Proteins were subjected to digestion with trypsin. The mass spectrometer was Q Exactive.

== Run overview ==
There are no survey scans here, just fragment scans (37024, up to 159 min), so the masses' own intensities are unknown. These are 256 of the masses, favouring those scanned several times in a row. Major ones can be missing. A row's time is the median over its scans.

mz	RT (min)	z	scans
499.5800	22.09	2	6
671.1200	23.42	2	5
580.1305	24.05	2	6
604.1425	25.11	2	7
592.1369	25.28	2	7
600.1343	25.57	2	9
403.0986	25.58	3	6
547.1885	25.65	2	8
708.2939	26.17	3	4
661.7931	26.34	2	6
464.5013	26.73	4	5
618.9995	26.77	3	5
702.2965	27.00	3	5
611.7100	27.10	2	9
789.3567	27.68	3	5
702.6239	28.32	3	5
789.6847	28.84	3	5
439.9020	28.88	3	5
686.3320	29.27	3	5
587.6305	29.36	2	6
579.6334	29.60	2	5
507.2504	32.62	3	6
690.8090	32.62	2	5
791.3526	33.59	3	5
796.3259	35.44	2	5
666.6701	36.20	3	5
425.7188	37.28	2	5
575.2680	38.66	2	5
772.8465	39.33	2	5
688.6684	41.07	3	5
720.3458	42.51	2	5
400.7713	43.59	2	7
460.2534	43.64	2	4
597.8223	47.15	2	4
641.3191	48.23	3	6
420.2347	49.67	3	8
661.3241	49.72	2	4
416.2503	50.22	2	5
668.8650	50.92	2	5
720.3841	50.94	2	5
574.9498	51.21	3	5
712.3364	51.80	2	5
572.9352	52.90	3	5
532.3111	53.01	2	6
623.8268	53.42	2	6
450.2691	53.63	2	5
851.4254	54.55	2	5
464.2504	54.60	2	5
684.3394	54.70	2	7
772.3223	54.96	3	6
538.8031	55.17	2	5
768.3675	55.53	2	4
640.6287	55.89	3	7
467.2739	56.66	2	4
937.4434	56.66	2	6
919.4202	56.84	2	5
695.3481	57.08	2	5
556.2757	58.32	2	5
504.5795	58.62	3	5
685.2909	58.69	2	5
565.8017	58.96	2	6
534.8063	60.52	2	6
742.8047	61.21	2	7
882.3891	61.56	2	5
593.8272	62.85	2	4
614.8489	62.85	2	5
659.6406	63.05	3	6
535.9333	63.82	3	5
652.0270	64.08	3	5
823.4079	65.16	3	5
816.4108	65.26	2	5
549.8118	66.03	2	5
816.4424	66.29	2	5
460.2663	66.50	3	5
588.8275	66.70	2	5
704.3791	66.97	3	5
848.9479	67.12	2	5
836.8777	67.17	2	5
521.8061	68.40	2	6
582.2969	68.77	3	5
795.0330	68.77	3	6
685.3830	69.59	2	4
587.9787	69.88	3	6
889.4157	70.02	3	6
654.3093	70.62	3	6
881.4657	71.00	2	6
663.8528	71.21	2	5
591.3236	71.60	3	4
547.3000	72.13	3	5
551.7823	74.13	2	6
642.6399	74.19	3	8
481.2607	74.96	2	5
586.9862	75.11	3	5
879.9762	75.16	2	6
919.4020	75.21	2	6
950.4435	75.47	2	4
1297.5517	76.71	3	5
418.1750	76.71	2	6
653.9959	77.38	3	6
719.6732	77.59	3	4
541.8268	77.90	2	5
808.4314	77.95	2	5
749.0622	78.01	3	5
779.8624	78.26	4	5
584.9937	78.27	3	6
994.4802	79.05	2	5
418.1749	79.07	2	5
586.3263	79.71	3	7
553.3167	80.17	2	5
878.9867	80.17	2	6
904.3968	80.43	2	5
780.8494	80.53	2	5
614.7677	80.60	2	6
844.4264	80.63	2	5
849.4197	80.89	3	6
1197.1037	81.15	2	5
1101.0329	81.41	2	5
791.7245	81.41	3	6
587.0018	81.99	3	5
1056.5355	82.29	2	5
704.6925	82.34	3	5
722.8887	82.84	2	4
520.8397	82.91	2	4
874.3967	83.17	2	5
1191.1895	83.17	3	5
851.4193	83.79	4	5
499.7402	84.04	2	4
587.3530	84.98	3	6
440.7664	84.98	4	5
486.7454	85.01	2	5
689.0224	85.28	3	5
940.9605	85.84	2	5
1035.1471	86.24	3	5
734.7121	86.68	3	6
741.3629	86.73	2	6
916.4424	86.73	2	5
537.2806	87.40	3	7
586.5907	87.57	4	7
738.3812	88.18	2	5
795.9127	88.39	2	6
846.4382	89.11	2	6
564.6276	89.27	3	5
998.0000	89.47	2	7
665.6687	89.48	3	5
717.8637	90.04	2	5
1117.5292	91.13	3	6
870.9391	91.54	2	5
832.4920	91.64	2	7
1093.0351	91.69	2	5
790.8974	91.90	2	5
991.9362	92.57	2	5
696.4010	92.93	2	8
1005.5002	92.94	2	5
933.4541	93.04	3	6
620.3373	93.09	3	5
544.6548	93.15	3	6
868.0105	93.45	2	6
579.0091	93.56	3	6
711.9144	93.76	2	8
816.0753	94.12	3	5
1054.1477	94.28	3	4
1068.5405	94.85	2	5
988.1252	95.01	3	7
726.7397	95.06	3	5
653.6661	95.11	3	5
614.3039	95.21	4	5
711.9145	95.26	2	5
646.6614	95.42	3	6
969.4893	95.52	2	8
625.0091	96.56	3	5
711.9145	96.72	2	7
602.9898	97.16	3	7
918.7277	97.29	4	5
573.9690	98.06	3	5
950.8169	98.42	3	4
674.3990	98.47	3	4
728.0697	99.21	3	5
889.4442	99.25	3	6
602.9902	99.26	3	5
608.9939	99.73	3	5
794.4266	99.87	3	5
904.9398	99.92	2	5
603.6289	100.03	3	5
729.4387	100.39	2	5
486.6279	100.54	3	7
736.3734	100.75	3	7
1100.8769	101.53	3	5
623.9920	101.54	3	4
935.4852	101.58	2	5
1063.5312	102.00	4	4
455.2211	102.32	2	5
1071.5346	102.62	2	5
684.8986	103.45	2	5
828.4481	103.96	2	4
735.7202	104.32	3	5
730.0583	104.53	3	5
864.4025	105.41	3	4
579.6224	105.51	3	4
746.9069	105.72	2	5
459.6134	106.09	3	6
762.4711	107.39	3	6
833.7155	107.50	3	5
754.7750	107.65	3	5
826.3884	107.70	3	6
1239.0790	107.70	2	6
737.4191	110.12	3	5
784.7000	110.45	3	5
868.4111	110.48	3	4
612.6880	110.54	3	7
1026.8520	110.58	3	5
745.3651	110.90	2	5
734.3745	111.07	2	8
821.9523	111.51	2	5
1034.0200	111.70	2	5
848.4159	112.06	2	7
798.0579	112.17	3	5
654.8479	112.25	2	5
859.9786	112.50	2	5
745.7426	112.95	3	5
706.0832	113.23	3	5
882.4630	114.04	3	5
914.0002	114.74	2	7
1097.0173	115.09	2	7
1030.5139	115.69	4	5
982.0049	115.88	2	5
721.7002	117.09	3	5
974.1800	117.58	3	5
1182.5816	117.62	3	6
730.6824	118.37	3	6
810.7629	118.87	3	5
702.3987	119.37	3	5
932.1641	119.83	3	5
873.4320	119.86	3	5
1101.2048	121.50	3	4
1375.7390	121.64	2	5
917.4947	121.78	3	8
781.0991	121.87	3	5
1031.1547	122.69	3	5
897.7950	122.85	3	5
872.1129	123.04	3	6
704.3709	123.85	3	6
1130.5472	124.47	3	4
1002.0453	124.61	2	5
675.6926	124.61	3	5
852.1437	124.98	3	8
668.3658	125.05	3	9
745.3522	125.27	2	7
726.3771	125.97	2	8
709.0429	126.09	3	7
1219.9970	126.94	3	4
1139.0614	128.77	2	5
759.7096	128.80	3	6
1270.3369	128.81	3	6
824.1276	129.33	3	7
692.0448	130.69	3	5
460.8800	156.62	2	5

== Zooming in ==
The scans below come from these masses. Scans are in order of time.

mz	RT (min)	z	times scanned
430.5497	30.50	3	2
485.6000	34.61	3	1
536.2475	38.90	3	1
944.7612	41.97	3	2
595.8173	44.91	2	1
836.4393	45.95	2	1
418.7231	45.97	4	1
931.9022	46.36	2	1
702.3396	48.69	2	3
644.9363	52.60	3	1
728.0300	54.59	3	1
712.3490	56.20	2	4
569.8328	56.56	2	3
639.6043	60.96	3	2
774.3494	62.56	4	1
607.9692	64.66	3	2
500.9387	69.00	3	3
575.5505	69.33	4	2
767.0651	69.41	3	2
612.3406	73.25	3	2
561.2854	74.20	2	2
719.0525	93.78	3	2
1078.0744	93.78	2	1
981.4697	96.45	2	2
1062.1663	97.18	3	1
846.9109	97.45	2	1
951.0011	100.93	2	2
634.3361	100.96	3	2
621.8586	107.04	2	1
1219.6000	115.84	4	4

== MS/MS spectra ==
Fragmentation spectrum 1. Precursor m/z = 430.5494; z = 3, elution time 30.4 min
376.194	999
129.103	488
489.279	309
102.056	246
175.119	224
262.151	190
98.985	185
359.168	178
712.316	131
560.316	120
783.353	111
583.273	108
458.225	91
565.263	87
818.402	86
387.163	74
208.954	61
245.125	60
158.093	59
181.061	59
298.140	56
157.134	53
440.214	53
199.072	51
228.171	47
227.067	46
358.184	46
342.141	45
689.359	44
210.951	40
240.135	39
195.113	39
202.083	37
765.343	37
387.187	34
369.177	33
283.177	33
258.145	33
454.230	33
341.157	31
Top candidate: EDVKEEAINSR (prob. 99%)
Assignments: 102.056 = a1; 158.093 = y1-NH3; 175.119 = y1; 202.083 = internal NS; 227.067 = b2-H2O; 228.171 = internal VK; 240.135 = internal KE-H2O; 245.125 = y2-NH3; 258.145 = internal KE; 262.151 = y2; 358.184 = y3-H2O; 359.168 = y3-NH3; 369.177 = internal KEE-H2O; 376.194 = y3; 387.187 = internal KEE; 454.230 = b4-H2O; 458.225 = internal KEEA; 489.279 = y4; 560.316 = y5; 583.273 = b5-H2O; 689.359 = y6; 712.316 = b6-H2O; 783.353 = b7-H2O; 818.402 = y7

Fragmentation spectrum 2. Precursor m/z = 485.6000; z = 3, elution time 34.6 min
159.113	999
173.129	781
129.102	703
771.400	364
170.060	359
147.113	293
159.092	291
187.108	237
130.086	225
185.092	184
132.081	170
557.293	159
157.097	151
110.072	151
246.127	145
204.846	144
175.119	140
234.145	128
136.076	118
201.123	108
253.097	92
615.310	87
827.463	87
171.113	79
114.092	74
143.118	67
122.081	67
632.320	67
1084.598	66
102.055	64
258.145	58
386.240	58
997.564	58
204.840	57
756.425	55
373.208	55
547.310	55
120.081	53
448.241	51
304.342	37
Top candidate: SVSPSGLAAKPSPEK (prob. 99%)
Assignments: 102.055 = immonium E; 129.102 = y1-H2O; 130.086 = y1-NH3; 147.113 = y1; 159.113 = a2; 187.108 = b2; 258.145 = y2-H2O; 373.208 = y3; 557.293 = y5; 756.425 = y7; 827.463 = y8; 997.564 = y10; 1084.598 = y11

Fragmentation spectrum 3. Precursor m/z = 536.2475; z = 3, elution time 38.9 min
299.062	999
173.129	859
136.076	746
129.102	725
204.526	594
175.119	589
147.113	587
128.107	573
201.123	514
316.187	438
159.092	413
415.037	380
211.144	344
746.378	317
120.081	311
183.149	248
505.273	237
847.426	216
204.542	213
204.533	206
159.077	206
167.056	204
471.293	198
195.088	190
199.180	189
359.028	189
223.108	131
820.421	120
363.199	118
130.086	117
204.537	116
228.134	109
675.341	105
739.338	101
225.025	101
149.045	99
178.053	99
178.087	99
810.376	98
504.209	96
Top candidate: VTWDGHTASM[Oxidation]AATSR (prob. 90%)
Assignments: 159.092 = immonium W; 173.129 = a2; 175.119 = y1; 201.123 = b2; 363.199 = y3; 505.273 = y5; 675.341 = y7-CH4SO; 739.338 = y7; 746.378 = y8-CH4SO; 810.376 = y8; 847.426 = y9-CH4SO

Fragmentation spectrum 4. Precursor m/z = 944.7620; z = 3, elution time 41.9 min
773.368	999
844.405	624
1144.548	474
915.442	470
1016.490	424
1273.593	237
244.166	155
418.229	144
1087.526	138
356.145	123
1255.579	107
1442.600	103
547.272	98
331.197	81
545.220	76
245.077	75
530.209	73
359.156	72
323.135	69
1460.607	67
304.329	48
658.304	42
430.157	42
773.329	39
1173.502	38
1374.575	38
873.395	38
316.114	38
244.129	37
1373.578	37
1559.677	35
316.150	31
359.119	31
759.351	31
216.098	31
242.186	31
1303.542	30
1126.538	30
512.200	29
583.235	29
Top candidate: IKDDGETNANDEASVEGATAAPEESSPK (prob. 99%)
Assignments: 216.098 = internal TN; 242.186 = b2; 244.129 = internal KD; 244.166 = y2; 245.077 = internal DE; 316.114 = internal DEA; 316.150 = internal SVE; 331.197 = y3; 356.145 = internal PEE; 359.119 = internal NDE; 359.156 = internal KDD; 418.229 = y4; 430.157 = internal ANDE; 530.209 = internal PEESS; 547.272 = y5; 658.304 = b6; 759.351 = b7; 773.368 = y7; 844.405 = y8; 873.395 = b8; 915.442 = y9; 1016.490 = y10; 1087.526 = y11; 1126.538 = y12-H2O; 1144.548 = y12; 1173.502 = b11; 1255.579 = y13-H2O; 1273.593 = y13; 1373.578 = b13; 1374.575 = b13 13C; 1442.600 = b14-H2O; 1460.607 = b14; 1559.677 = b15

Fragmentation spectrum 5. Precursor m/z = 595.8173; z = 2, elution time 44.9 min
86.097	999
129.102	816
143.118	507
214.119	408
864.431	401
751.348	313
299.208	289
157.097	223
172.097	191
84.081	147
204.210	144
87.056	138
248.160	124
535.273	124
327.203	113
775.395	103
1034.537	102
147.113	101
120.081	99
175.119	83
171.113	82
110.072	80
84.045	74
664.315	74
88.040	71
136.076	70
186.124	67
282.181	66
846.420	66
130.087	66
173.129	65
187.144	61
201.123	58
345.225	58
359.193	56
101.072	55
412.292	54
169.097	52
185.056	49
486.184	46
Top candidate: GVGIISEGTETK (prob. 99%)
Assignments: 84.045 = immonium E-H2O; 84.081 = immonium K-NH3; 86.097 = immonium L/I; 129.102 = a2; 130.087 = y1-NH3; 143.118 = internal GI-CO; 147.113 = y1; 157.097 = b2; 171.113 = internal GI; 173.129 = internal IS-CO; 186.124 = a3; 201.123 = internal IS; 214.119 = b3; 248.160 = y2; 299.208 = a4; 327.203 = b4; 359.193 = y3-H2O; 535.273 = y5; 664.315 = y6; 751.348 = y7; 846.420 = y8-H2O; 864.431 = y8; 1034.537 = y10

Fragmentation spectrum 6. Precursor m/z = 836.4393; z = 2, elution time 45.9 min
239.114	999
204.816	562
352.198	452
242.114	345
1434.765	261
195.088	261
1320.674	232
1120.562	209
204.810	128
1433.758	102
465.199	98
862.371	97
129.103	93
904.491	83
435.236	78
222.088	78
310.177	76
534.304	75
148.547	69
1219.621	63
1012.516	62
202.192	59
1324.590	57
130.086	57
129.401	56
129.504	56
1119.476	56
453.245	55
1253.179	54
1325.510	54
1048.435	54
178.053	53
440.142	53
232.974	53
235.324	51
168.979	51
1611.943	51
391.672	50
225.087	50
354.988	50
Top candidate: THLTVTDSTGHVLYK (prob. 90%)
Assignments: 129.103 = y1-H2O; 130.086 = y1-NH3; 195.088 = internal GH; 239.114 = b2; 310.177 = y2; 352.198 = b3; 435.236 = b4-H2O; 453.245 = b4; 534.304 = b5-H2O; 904.491 = y8; 1120.562 = y10; 1219.621 = y11; 1320.674 = y12; 1433.758 = y13

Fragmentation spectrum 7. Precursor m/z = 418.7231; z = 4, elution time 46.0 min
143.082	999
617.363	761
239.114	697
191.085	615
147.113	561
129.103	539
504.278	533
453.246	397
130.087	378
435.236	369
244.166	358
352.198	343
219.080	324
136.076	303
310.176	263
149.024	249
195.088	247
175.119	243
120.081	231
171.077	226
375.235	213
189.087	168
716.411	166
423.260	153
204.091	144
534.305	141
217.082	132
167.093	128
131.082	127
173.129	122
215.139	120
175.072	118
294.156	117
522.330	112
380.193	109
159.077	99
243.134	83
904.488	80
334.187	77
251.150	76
Same neutral mass as scan 6, at another charge and at about the same time. The peaks in common include that scan's b2, b3, b4, y2 and y8.
Top candidate: THLTVTDSTGHVLYK (prob. 99%)
Assignments: 129.103 = y1-H2O; 130.087 = y1-NH3; 136.076 = immonium Y; 147.113 = y1; 239.114 = b2; 294.156 = internal GHV; 310.176 = y2; 334.187 = b3-H2O; 352.198 = b3; 423.260 = y3; 435.236 = b4-H2O; 453.246 = b4; 522.330 = y4; 534.305 = b5-H2O; 716.411 = y6; 904.488 = y8

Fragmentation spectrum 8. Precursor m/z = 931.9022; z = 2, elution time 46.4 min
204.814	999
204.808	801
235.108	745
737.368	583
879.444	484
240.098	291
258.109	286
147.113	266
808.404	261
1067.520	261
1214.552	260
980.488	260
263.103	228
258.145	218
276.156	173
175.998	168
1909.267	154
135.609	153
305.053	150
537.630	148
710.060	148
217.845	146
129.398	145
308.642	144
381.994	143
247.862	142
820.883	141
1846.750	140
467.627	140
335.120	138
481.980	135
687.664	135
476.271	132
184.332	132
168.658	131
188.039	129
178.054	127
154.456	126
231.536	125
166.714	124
Top candidate: DFEQEM[Oxidation]STAASSSSLEK (prob. 99%)
Assignments: 147.113 = y1; 235.108 = a2; 240.098 = internal EQ-H2O; 258.109 = internal EQ; 258.145 = y2-H2O; 263.103 = b2; 276.156 = y2; 476.271 = y4; 737.368 = y7; 808.404 = y8; 879.444 = y9; 980.488 = y10; 1067.520 = y11; 1214.552 = y12

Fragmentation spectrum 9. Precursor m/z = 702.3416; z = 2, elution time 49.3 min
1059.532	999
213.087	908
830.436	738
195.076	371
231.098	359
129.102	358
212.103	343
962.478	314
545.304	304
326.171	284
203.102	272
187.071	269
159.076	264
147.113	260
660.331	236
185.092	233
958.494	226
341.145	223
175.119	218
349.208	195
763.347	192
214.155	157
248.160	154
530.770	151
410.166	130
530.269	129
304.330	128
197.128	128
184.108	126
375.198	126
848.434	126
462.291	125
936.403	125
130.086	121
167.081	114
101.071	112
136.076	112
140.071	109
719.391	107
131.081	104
Top candidate: GEGTTQGLDGLAER (prob. 99%)
Assignments: 101.071 = immonium Q; 159.076 = a2; 175.119 = y1; 187.071 = b2; 375.198 = y3; 530.269 = y10 2+; 530.770 = y10 2+ 13C; 545.304 = y5; 660.331 = y6; 830.436 = y8; 958.494 = y9; 1059.532 = y10

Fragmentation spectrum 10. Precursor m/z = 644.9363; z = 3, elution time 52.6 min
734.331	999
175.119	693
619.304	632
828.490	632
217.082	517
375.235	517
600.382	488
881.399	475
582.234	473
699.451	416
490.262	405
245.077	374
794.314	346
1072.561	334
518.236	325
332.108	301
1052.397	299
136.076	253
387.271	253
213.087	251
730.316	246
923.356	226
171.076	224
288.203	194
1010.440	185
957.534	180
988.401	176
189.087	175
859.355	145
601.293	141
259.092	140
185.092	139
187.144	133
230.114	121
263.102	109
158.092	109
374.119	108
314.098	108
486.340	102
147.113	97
Top candidate: YRM[Oxidation]DPDEEFDEDSLR (prob. 99%)
Assignments: 136.076 = immonium Y; 158.092 = y1-NH3; 175.119 = y1; 185.092 = internal DP-CO; 213.087 = internal DP; 245.077 = internal DE; 259.092 = internal EE; 263.102 = internal FD; 288.203 = y2; 374.119 = internal DEE; 375.235 = y3; 490.262 = y4; 518.236 = b4-CH4SO; 582.234 = b4; 601.293 = y5-H2O; 619.304 = y5; 730.316 = b6-CH4SO; 734.331 = y6; 794.314 = b6; 859.355 = b7-CH4SO; 881.399 = y7; 923.356 = b7; 988.401 = b8-CH4SO; 1010.440 = y8; 1052.397 = b8
Probably co-isolated: TDDEEVNVVIR (2+), giving 217.082 = b2; 332.108 = b3; 387.271 = y3; 486.340 = y4; 600.382 = y5; 699.451 = y6; 828.490 = y7; 957.534 = y8; 1072.561 = y9

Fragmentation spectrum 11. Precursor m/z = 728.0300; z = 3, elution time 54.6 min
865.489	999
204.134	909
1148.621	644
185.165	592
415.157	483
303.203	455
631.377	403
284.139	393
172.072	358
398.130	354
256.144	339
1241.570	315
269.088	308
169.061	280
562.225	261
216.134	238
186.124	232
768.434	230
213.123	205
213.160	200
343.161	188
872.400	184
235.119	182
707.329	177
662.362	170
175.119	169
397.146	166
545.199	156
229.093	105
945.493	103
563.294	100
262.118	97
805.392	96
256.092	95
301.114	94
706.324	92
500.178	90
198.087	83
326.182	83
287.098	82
Top candidate: [Acetyl]-SGNNFEQSKPWPHGTAVVGK (prob. 90%)
Assignments: 169.061 = b2-H2O; 172.072 = internal GN; 186.124 = y2-H2O; 204.134 = y2; 216.134 = internal SK; 229.093 = internal NN; 235.119 = internal PH; 256.144 = internal PW-CO; 262.118 = internal NF; 284.139 = internal PW; 301.114 = b3; 303.203 = y3; 397.146 = b4-H2O; 398.130 = b4-NH3; 415.157 = b4; 545.199 = b5-NH3; 562.225 = b5; 563.294 = internal PHGTAV; 631.377 = y7; 768.434 = y8; 865.489 = y9; 1148.621 = y11

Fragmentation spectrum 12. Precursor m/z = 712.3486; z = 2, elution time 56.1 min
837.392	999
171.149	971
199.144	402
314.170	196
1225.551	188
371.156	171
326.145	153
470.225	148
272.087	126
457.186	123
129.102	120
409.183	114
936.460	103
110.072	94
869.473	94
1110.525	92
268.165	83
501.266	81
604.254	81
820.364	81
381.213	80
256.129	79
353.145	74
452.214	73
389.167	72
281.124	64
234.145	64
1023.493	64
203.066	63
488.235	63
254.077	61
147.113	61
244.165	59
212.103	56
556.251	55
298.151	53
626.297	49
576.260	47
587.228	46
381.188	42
Top candidate: no peptide assigned

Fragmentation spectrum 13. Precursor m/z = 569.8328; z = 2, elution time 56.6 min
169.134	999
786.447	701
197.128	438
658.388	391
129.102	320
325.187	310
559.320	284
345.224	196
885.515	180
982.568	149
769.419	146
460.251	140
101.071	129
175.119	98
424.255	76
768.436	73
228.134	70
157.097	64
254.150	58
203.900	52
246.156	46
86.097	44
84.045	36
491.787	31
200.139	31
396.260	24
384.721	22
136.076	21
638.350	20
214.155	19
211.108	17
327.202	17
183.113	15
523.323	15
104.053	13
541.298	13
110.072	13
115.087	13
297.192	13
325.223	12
Top candidate: GVPVQVVDVAR (prob. 99%)
Assignments: 84.045 = immonium Q-NH3; 101.071 = immonium Q; 129.102 = a2; 157.097 = b2; 169.134 = internal VP-CO; 175.119 = y1; 197.128 = internal VP; 200.139 = internal VQ-CO; 228.134 = internal VQ; 246.156 = y2; 254.150 = b3; 325.187 = internal PVQ; 327.202 = internal VQV; 345.224 = y3; 384.721 = y7-H2O 2+; 424.255 = internal VPVQ; 460.251 = y4; 491.787 = y9 2+; 523.323 = internal PVQVV; 559.320 = y5; 638.350 = internal PVQVVD; 658.388 = y6; 768.436 = y7-H2O; 769.419 = y7-NH3; 786.447 = y7; 885.515 = y8; 982.568 = y9

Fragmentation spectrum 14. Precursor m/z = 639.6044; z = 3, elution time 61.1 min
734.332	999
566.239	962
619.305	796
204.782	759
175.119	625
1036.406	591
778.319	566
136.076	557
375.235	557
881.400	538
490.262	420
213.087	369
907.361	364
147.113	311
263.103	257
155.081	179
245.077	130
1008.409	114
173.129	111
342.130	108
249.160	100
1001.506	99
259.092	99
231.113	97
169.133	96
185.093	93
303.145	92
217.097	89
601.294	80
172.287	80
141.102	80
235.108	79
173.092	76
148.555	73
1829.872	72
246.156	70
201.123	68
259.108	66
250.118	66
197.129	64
Against scan 10, this peptide measures about 16.00 Da lighter. Recurring here: that scan's y1, y3, y4, y5, y6 and y7. Moved by the same mass: scan 10's b4 to 566.239, b6 to 778.319, b7 to 907.361, b8 to 1036.406.
Top candidate: YRMDPDEEFDEDSLR (prob. 99%)
Assignments: 136.076 = immonium Y; 173.129 = internal SL-CO; 175.119 = y1; 185.093 = internal DP-CO; 201.123 = internal SL; 213.087 = internal DP; 235.108 = internal FD-CO; 245.077 = internal DE; 259.092 = internal EE; 263.103 = internal FD; 303.145 = b2-NH3; 342.130 = internal PDE; 375.235 = y3; 490.262 = y4; 566.239 = b4; 601.294 = y5-H2O; 619.305 = y5; 734.332 = y6; 778.319 = b6; 881.400 = y7; 907.361 = b7; 1008.409 = a8; 1036.406 = b8

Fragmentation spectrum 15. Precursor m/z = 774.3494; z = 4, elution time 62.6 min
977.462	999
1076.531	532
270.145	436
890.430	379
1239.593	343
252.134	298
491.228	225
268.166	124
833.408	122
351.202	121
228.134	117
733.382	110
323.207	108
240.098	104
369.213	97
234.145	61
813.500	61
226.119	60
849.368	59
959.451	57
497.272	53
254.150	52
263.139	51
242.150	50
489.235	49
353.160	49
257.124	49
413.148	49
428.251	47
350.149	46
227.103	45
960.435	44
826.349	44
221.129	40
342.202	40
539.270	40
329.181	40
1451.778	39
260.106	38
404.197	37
Top candidate: PATVQQC[Carbamidomethyl]NTHTC[Carbamidomethyl]SPSWYVSGWRPC[Carbamidomethyl]SK (prob. 90%)
Assignments: 228.134 = internal VQ; 234.145 = y2; 242.150 = a3; 252.134 = b3-H2O; 257.124 = internal QQ; 263.139 = internal YV; 270.145 = b3; 329.181 = internal TVQ; 350.149 = internal WY; 351.202 = b4-H2O; 369.213 = b4; 489.235 = y8 2+; 491.228 = y4; 497.272 = b5; 826.349 = b15-H2O 2+; 833.408 = y6; 890.430 = y7; 959.451 = y8-H2O; 960.435 = y8-NH3; 977.462 = y8; 1076.531 = y9; 1239.593 = y10

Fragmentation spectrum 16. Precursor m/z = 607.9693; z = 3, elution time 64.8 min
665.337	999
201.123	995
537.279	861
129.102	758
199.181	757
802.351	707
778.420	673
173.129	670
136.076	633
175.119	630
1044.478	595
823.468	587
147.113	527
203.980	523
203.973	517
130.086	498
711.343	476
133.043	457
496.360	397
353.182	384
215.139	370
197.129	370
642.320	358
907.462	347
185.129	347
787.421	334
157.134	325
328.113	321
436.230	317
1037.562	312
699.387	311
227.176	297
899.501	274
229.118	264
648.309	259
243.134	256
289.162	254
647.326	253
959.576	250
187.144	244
Top candidate: QRLDEC[Carbamidomethyl]LELQTFNR (prob. 99%)
Assignments: 133.043 = immonium C(cam); 175.119 = y1; 289.162 = y2; 436.230 = y3; 537.279 = y4; 642.320 = b5; 647.326 = y5-H2O; 648.309 = y5-NH3; 665.337 = y5; 778.420 = y6; 802.351 = b6; 907.462 = y7; 1044.478 = b8

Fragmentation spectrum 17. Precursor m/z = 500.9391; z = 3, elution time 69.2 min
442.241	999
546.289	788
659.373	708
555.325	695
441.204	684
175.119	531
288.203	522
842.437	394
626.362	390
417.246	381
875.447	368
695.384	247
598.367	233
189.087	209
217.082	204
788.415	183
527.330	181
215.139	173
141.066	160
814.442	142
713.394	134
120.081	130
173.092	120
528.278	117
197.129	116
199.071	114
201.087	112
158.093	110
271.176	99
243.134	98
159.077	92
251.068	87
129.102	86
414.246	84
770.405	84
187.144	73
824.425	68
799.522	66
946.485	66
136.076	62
Top candidate: RVGEIASELEELR (prob. 99%)
Assignments: 120.081 = b2-NH3 2+; 141.066 = internal AS-H2O; 158.093 = y1-NH3; 159.077 = internal AS; 175.119 = y1; 189.087 = internal SE-CO; 199.071 = internal SE-H2O; 215.139 = internal EI-CO; 217.082 = internal SE; 243.134 = internal EI; 271.176 = y2-NH3; 288.203 = y2; 414.246 = a4; 417.246 = y3; 442.241 = b4; 527.330 = a5; 528.278 = y4-H2O; 546.289 = y4; 555.325 = b5; 598.367 = a6; 626.362 = b6; 659.373 = y5; 695.384 = b7-H2O; 713.394 = b7; 770.405 = y6-H2O; 788.415 = y6; 814.442 = a8; 824.425 = b8-H2O; 842.437 = b8; 875.447 = y7; 946.485 = y8

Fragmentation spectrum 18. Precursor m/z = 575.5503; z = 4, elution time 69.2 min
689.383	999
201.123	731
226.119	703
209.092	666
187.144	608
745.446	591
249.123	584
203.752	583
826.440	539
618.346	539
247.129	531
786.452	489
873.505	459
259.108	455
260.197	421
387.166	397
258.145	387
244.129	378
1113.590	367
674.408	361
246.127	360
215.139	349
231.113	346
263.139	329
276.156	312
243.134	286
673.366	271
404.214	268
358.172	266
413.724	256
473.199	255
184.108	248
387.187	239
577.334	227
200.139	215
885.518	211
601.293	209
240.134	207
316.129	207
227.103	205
Top candidate: DKNDKLEETISSLHATIQEK (prob. 75%)
Assignments: 226.119 = b2-H2O; 227.103 = b2-NH3; 244.129 = b2; 258.145 = y2-H2O; 276.156 = y2; 358.172 = b3; 387.187 = y3-NH3; 404.214 = y3; 413.724 = y7 2+; 473.199 = b4; 601.293 = b5; 618.346 = y5; 689.383 = y6; 826.440 = y7; 1113.590 = y10

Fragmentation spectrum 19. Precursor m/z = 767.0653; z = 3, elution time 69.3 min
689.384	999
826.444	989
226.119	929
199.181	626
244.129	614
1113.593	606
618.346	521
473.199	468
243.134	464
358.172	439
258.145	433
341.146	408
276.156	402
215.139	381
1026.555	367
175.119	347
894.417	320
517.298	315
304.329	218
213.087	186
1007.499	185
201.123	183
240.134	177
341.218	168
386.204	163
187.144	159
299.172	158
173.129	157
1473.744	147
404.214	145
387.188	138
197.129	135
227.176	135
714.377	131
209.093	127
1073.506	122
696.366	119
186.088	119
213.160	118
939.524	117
Top candidate: DKNDKLEETISSLHATIQEK (prob. 75%)
Assignments: 173.129 = internal IS-CO; 187.144 = internal TI-CO; 197.129 = internal TI-H2O; 201.123 = internal IS; 215.139 = internal TI; 226.119 = b2-H2O; 243.134 = internal LE; 244.129 = b2; 258.145 = y2-H2O; 276.156 = y2; 341.146 = b3-NH3; 358.172 = b3; 386.204 = y3-H2O; 387.188 = y3-NH3; 404.214 = y3; 473.199 = b4; 517.298 = y4; 618.346 = y5; 689.384 = y6; 696.366 = b6-H2O; 714.377 = b6; 826.444 = y7; 939.524 = y8; 1026.555 = y9; 1073.506 = b9; 1113.593 = y10; 1473.744 = b13

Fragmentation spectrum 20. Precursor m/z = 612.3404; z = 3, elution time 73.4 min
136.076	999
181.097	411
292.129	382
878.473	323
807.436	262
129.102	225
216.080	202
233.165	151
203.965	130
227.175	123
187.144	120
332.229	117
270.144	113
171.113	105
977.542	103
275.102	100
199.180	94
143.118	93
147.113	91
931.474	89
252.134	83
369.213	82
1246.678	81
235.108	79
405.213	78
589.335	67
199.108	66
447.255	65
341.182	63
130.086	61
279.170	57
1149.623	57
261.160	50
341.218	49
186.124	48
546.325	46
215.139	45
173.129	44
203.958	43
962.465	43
Top candidate: YQILAPTAVAGGFVDGKK (prob. 99%)
Assignments: 129.102 = y1-H2O; 130.086 = y1-NH3; 136.076 = immonium Y; 143.118 = internal AV-CO; 147.113 = y1; 171.113 = internal AV; 181.097 = internal PT-H2O; 186.124 = internal GK; 199.108 = internal PT; 199.180 = internal IL-CO; 227.175 = internal IL; 252.134 = internal APT-H2O; 270.144 = internal APT; 275.102 = b2-NH3; 292.129 = b2; 332.229 = y3; 341.182 = internal APTA; 369.213 = internal PTAV; 405.213 = b3; 447.255 = y4; 546.325 = y5; 589.335 = b5; 807.436 = y8; 878.473 = y9; 977.542 = y10; 1149.623 = y12; 1246.678 = y13

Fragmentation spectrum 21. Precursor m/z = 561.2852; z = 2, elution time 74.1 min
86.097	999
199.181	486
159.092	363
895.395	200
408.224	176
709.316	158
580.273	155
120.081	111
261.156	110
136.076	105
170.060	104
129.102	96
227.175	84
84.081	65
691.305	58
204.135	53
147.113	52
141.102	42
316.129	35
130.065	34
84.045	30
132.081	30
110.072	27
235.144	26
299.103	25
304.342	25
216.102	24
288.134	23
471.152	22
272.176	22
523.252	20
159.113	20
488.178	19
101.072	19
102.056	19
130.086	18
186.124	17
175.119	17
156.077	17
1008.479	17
Top candidate: LLWEGDFGGK (prob. 99%)
Assignments: 84.045 = immonium E-H2O; 84.081 = immonium K-NH3; 86.097 = immonium L/I; 102.056 = immonium E; 120.081 = immonium F; 129.102 = y1-H2O; 130.086 = y1-NH3; 147.113 = y1; 159.092 = immonium W; 186.124 = y2-H2O; 199.181 = a2; 204.135 = y2; 227.175 = b2; 261.156 = y3; 288.134 = internal WE-CO; 316.129 = internal WE; 408.224 = y4; 488.178 = internal WEGD; 523.252 = y5; 580.273 = y6; 691.305 = y7-H2O; 709.316 = y7; 895.395 = y8; 1008.479 = y9

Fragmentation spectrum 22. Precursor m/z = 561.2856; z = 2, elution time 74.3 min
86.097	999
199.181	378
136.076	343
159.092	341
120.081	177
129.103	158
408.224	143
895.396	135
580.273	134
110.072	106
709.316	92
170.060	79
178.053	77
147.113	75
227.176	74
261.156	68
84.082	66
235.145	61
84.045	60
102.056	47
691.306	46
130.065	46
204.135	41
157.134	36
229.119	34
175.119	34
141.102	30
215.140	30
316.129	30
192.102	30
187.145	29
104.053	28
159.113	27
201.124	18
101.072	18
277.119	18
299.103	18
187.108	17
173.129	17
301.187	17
The same precursor as scan 21 and at about the same time. The peaks in common include that scan's b2, y1, y2, y3, y4, y6, y7 and y8.
Top candidate: LLWEGDFGGK (prob. 99%)
Assignments: 84.045 = immonium E-H2O; 84.082 = immonium K-NH3; 86.097 = immonium L/I; 102.056 = immonium E; 120.081 = immonium F; 129.103 = y1-H2O; 147.113 = y1; 159.092 = immonium W; 187.108 = y2-NH3; 199.181 = a2; 204.135 = y2; 227.176 = b2; 261.156 = y3; 316.129 = internal WE; 408.224 = y4; 580.273 = y6; 691.306 = y7-H2O; 709.316 = y7; 895.396 = y8

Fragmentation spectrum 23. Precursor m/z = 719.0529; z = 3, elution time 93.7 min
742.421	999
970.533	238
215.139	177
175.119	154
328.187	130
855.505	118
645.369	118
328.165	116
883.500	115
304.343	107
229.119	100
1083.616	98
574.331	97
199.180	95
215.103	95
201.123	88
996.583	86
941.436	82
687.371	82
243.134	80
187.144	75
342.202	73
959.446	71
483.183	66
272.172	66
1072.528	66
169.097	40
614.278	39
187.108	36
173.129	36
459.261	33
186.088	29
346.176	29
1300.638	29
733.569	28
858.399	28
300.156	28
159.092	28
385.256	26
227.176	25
Top candidate: LEGEGGAPFTIIDLPATNIAR (prob. 99%)
Assignments: 169.097 = internal AP; 175.119 = y1; 186.088 = internal GGA; 199.180 = internal II-CO; 201.123 = internal ID-CO; 215.139 = a2; 227.176 = internal II; 229.119 = internal ID; 243.134 = b2; 300.156 = b3; 328.165 = internal PFT-H2O; 342.202 = internal IID; 346.176 = internal PFT; 459.261 = internal PFTI; 574.331 = y5; 614.278 = b7; 645.369 = y6; 687.371 = internal PFTIID; 742.421 = y7; 855.505 = y8; 858.399 = b9; 941.436 = b10-H2O; 959.446 = b10; 970.533 = y9; 1072.528 = b11; 1083.616 = y10; 1300.638 = b13

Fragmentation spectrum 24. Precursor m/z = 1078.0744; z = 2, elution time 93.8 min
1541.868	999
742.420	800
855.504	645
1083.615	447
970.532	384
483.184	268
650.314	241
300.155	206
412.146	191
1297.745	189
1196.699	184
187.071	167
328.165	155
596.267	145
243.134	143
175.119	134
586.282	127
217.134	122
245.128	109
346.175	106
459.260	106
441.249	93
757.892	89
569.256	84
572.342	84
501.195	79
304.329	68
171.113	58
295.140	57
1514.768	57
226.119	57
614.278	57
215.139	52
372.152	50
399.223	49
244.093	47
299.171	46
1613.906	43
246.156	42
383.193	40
Same neutral mass as scan 23, at another charge and at about the same time. Recurring here: scan 23's b2, b3, b7, y1, y7, y8, y9 and y10.
Top candidate: LEGEGGAPFTIIDLPATNIAR (prob. 99%)
Assignments: 175.119 = y1; 187.071 = internal EG; 215.139 = a2; 217.134 = internal PF-CO; 226.119 = internal GAP; 243.134 = b2; 244.093 = internal GEG; 245.128 = internal PF; 246.156 = y2; 299.171 = internal NIA; 300.155 = b3; 328.165 = internal PFT-H2O; 346.175 = internal PFT; 459.260 = internal PFTI; 572.342 = internal PFTII; 586.282 = a7; 596.267 = b7-H2O; 614.278 = b7; 742.420 = y7; 855.504 = y8; 970.532 = y9; 1083.615 = y10; 1196.699 = y11; 1297.745 = y12; 1541.868 = y14

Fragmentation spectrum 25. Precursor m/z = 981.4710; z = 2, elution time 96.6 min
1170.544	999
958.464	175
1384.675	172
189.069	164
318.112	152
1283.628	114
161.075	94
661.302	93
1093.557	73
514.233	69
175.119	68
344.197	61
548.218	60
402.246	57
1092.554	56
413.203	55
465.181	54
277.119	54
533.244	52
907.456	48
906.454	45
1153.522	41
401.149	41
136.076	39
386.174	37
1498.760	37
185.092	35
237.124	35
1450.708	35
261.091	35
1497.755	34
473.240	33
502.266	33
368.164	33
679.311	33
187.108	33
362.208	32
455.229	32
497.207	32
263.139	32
Top candidate: GMEFLTIPDTYYENLR (prob. 99%)
Assignments: 136.076 = immonium Y; 161.075 = a2; 175.119 = y1; 189.069 = b2; 261.091 = internal ME; 277.119 = internal EF; 318.112 = b3; 344.197 = internal FLT-H2O; 362.208 = internal FLT; 402.246 = y3; 465.181 = b4; 661.302 = b6-H2O; 679.311 = b6; 958.464 = y7; 1153.522 = y9-NH3; 1170.544 = y9; 1283.628 = y10; 1384.675 = y11; 1497.755 = y12; 1498.760 = y12 13C

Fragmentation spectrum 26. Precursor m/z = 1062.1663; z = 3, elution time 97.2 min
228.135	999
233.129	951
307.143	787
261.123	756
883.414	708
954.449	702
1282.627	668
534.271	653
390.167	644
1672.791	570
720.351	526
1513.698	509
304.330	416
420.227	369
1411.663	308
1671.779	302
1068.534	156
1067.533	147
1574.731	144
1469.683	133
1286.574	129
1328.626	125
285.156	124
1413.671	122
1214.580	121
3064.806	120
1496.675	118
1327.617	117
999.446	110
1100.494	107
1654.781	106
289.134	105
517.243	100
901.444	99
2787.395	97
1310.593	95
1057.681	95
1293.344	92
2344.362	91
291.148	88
Top candidate: NLGNGFC[Carbamidomethyl]VHTLGGWPYEGGTLAYWNLC[Carbamidomethyl]K (prob. 99%)
Assignments: 228.135 = b2; 233.129 = internal PY-CO; 261.123 = internal PY; 285.156 = b3; 289.134 = y2-H2O; 307.143 = y2; 390.167 = internal PYE; 420.227 = y3; 517.243 = y4-NH3; 534.271 = y4; 720.351 = y5; 883.414 = y6; 954.449 = y7; 999.446 = b9; 1067.533 = y8; 1068.534 = y8 13C; 1100.494 = b10; 1282.627 = y11; 1310.593 = b13-NH3; 1327.617 = b13; 1328.626 = b13 13C; 1411.663 = y12; 1496.675 = b14-NH3; 1513.698 = b14; 1574.731 = y13; 1671.779 = y14; 1672.791 = y14 13C

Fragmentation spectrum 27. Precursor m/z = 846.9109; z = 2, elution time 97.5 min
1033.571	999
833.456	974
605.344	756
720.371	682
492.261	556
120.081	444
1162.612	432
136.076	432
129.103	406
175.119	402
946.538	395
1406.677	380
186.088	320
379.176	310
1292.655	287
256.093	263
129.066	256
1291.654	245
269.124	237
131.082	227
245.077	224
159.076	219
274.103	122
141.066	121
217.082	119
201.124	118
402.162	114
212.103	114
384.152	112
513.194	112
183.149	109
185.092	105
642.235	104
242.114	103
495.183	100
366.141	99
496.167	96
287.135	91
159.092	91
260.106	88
Top candidate: GAGTDEESLIDILCTR (prob. 99%)
Assignments: 129.066 = b2; 131.082 = internal GT-CO; 141.066 = internal GT-H2O; 159.076 = internal GT; 175.119 = y1; 186.088 = b3; 201.124 = internal SL; 217.082 = internal TD; 245.077 = internal DE; 256.093 = internal GTD-H2O; 269.124 = b4-H2O; 274.103 = internal GTD; 287.135 = b4; 379.176 = y3; 384.152 = b5-H2O; 402.162 = b5; 492.261 = y4; 513.194 = b6-H2O; 605.344 = y5; 642.235 = b7-H2O; 720.371 = y6; 833.456 = y7; 946.538 = y8; 1033.571 = y9; 1162.612 = y10; 1291.654 = y11; 1292.655 = y11 13C; 1406.677 = y12

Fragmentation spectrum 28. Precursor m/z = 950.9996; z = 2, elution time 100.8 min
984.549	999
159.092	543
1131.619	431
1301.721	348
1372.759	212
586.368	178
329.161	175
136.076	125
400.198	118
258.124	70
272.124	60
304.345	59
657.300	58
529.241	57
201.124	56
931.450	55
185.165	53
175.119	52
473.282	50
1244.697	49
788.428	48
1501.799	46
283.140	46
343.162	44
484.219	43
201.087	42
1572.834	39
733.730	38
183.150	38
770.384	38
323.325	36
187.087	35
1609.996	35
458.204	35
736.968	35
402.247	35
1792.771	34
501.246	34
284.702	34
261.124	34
Top candidate: AAWAEAGLFPVSDLANLR (prob. 99%)
Assignments: 159.092 = immonium W; 175.119 = y1; 201.087 = internal AE; 258.124 = internal AW; 272.124 = internal AEA; 329.161 = b3; 400.198 = b4; 402.247 = y3; 458.204 = internal AWAE; 473.282 = y4; 501.246 = a5; 529.241 = b5; 586.368 = y5; 657.300 = b7; 770.384 = b8; 788.428 = y7; 984.549 = y9; 1131.619 = y10; 1244.697 = y11; 1301.721 = y12; 1372.759 = y13; 1501.799 = y14; 1572.834 = y15

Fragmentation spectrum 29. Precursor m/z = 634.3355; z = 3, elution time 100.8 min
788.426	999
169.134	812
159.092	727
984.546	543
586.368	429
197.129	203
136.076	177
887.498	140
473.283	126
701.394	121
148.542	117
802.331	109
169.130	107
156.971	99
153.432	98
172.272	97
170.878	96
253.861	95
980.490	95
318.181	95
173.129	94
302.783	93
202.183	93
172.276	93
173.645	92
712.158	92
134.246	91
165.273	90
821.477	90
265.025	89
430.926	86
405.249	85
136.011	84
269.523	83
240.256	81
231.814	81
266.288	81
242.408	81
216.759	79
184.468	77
Same neutral mass as scan 28, in a different charge state and at about the same time. Recurring here: scan 28's y4, y5, y7 and y9.
Top candidate: AAWAEAGLFPVSDLANLR (prob. 90%)
Assignments: 159.092 = immonium W; 169.134 = internal PV-CO; 197.129 = internal PV; 318.181 = internal GLF; 473.283 = y4; 586.368 = y5; 701.394 = y6; 788.426 = y7; 887.498 = y8; 984.546 = y9

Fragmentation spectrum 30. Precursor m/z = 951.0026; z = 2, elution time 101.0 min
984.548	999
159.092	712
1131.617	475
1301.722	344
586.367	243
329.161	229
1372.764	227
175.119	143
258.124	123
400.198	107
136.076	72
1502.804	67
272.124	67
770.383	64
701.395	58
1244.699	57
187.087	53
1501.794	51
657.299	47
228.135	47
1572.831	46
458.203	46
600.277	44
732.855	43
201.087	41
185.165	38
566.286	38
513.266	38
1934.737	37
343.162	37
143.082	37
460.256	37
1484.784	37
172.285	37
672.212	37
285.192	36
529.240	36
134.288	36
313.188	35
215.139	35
Same neutral mass as scan 29, at another charge and at about the same time. The peaks in common include that scan's y5, y6 and y9.
Top candidate: AAWAEAGLFPVSDLANLR (prob. 99%)
Assignments: 143.082 = b2; 159.092 = immonium W; 175.119 = y1; 201.087 = internal AE; 228.135 = internal NL; 258.124 = internal AW; 272.124 = internal AEA; 329.161 = b3; 400.198 = b4; 458.203 = internal AWAE; 529.240 = b5; 586.367 = y5; 600.277 = b6; 657.299 = b7; 701.395 = y6; 770.383 = b8; 984.548 = y9; 1131.617 = y10; 1244.699 = y11; 1301.722 = y12; 1372.764 = y13; 1484.784 = y14-NH3; 1501.794 = y14; 1502.804 = y14 13C; 1572.831 = y15

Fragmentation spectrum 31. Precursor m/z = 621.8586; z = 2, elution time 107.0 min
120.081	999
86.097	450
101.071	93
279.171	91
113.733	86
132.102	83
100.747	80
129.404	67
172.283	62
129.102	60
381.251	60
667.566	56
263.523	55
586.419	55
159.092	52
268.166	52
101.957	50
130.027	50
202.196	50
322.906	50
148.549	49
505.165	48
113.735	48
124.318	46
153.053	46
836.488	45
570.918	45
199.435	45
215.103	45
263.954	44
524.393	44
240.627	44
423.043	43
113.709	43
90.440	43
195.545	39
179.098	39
Top candidate: GPILLQDVQFL (prob. 70%)
Assignments: 86.097 = immonium L/I; 101.071 = immonium Q; 120.081 = immonium F; 132.102 = y1; 215.103 = internal DV; 268.166 = b3; 279.171 = y2; 381.251 = b4; 836.488 = b8

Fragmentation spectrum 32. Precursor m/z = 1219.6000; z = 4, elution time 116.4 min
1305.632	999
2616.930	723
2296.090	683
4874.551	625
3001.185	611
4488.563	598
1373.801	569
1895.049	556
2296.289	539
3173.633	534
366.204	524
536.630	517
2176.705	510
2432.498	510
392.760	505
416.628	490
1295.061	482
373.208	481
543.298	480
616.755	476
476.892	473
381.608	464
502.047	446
Top candidate: unassigned

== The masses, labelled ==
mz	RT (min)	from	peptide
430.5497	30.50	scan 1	EDVKEEAINSR
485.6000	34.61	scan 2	SVSPSGLAAKPSPEK
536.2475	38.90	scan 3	VTWDGHTASM[Oxidation]AATSR
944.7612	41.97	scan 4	IKDDGETNANDEASVEGATAAPEESSPK
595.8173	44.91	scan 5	GVGIISEGTETK
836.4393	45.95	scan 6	THLTVTDSTGHVLYK
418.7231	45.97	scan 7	THLTVTDSTGHVLYK
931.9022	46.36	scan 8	DFEQEM[Oxidation]STAASSSSLEK
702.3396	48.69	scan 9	GEGTTQGLDGLAER
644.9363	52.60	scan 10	YRM[Oxidation]DPDEEFDEDSLR
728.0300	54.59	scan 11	[Acetyl]-SGNNFEQSKPWPHGTAVVGK
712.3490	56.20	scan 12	unlabelled
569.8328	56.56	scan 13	GVPVQVVDVAR
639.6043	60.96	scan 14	YRMDPDEEFDEDSLR
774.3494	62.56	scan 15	PATVQQC[Carbamidomethyl]NTHTC[Carbamidomethyl]SPSWYVSGWRPC[Carbamidomethyl]SK
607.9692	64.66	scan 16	QRLDEC[Carbamidomethyl]LELQTFNR
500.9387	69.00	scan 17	RVGEIASELEELR
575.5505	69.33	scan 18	DKNDKLEETISSLHATIQEK (uncertain)
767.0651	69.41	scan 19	DKNDKLEETISSLHATIQEK (uncertain)
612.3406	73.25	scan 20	YQILAPTAVAGGFVDGKK
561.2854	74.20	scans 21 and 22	LLWEGDFGGK
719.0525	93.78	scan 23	LEGEGGAPFTIIDLPATNIAR
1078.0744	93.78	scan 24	LEGEGGAPFTIIDLPATNIAR
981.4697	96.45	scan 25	GMEFLTIPDTYYENLR
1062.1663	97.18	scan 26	NLGNGFC[Carbamidomethyl]VHTLGGWPYEGGTLAYWNLC[Carbamidomethyl]K
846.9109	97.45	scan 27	GAGTDEESLIDILCTR
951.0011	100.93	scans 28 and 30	AAWAEAGLFPVSDLANLR
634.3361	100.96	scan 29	AAWAEAGLFPVSDLANLR
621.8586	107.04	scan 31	GPILLQDVQFL (uncertain)
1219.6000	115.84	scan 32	unlabelled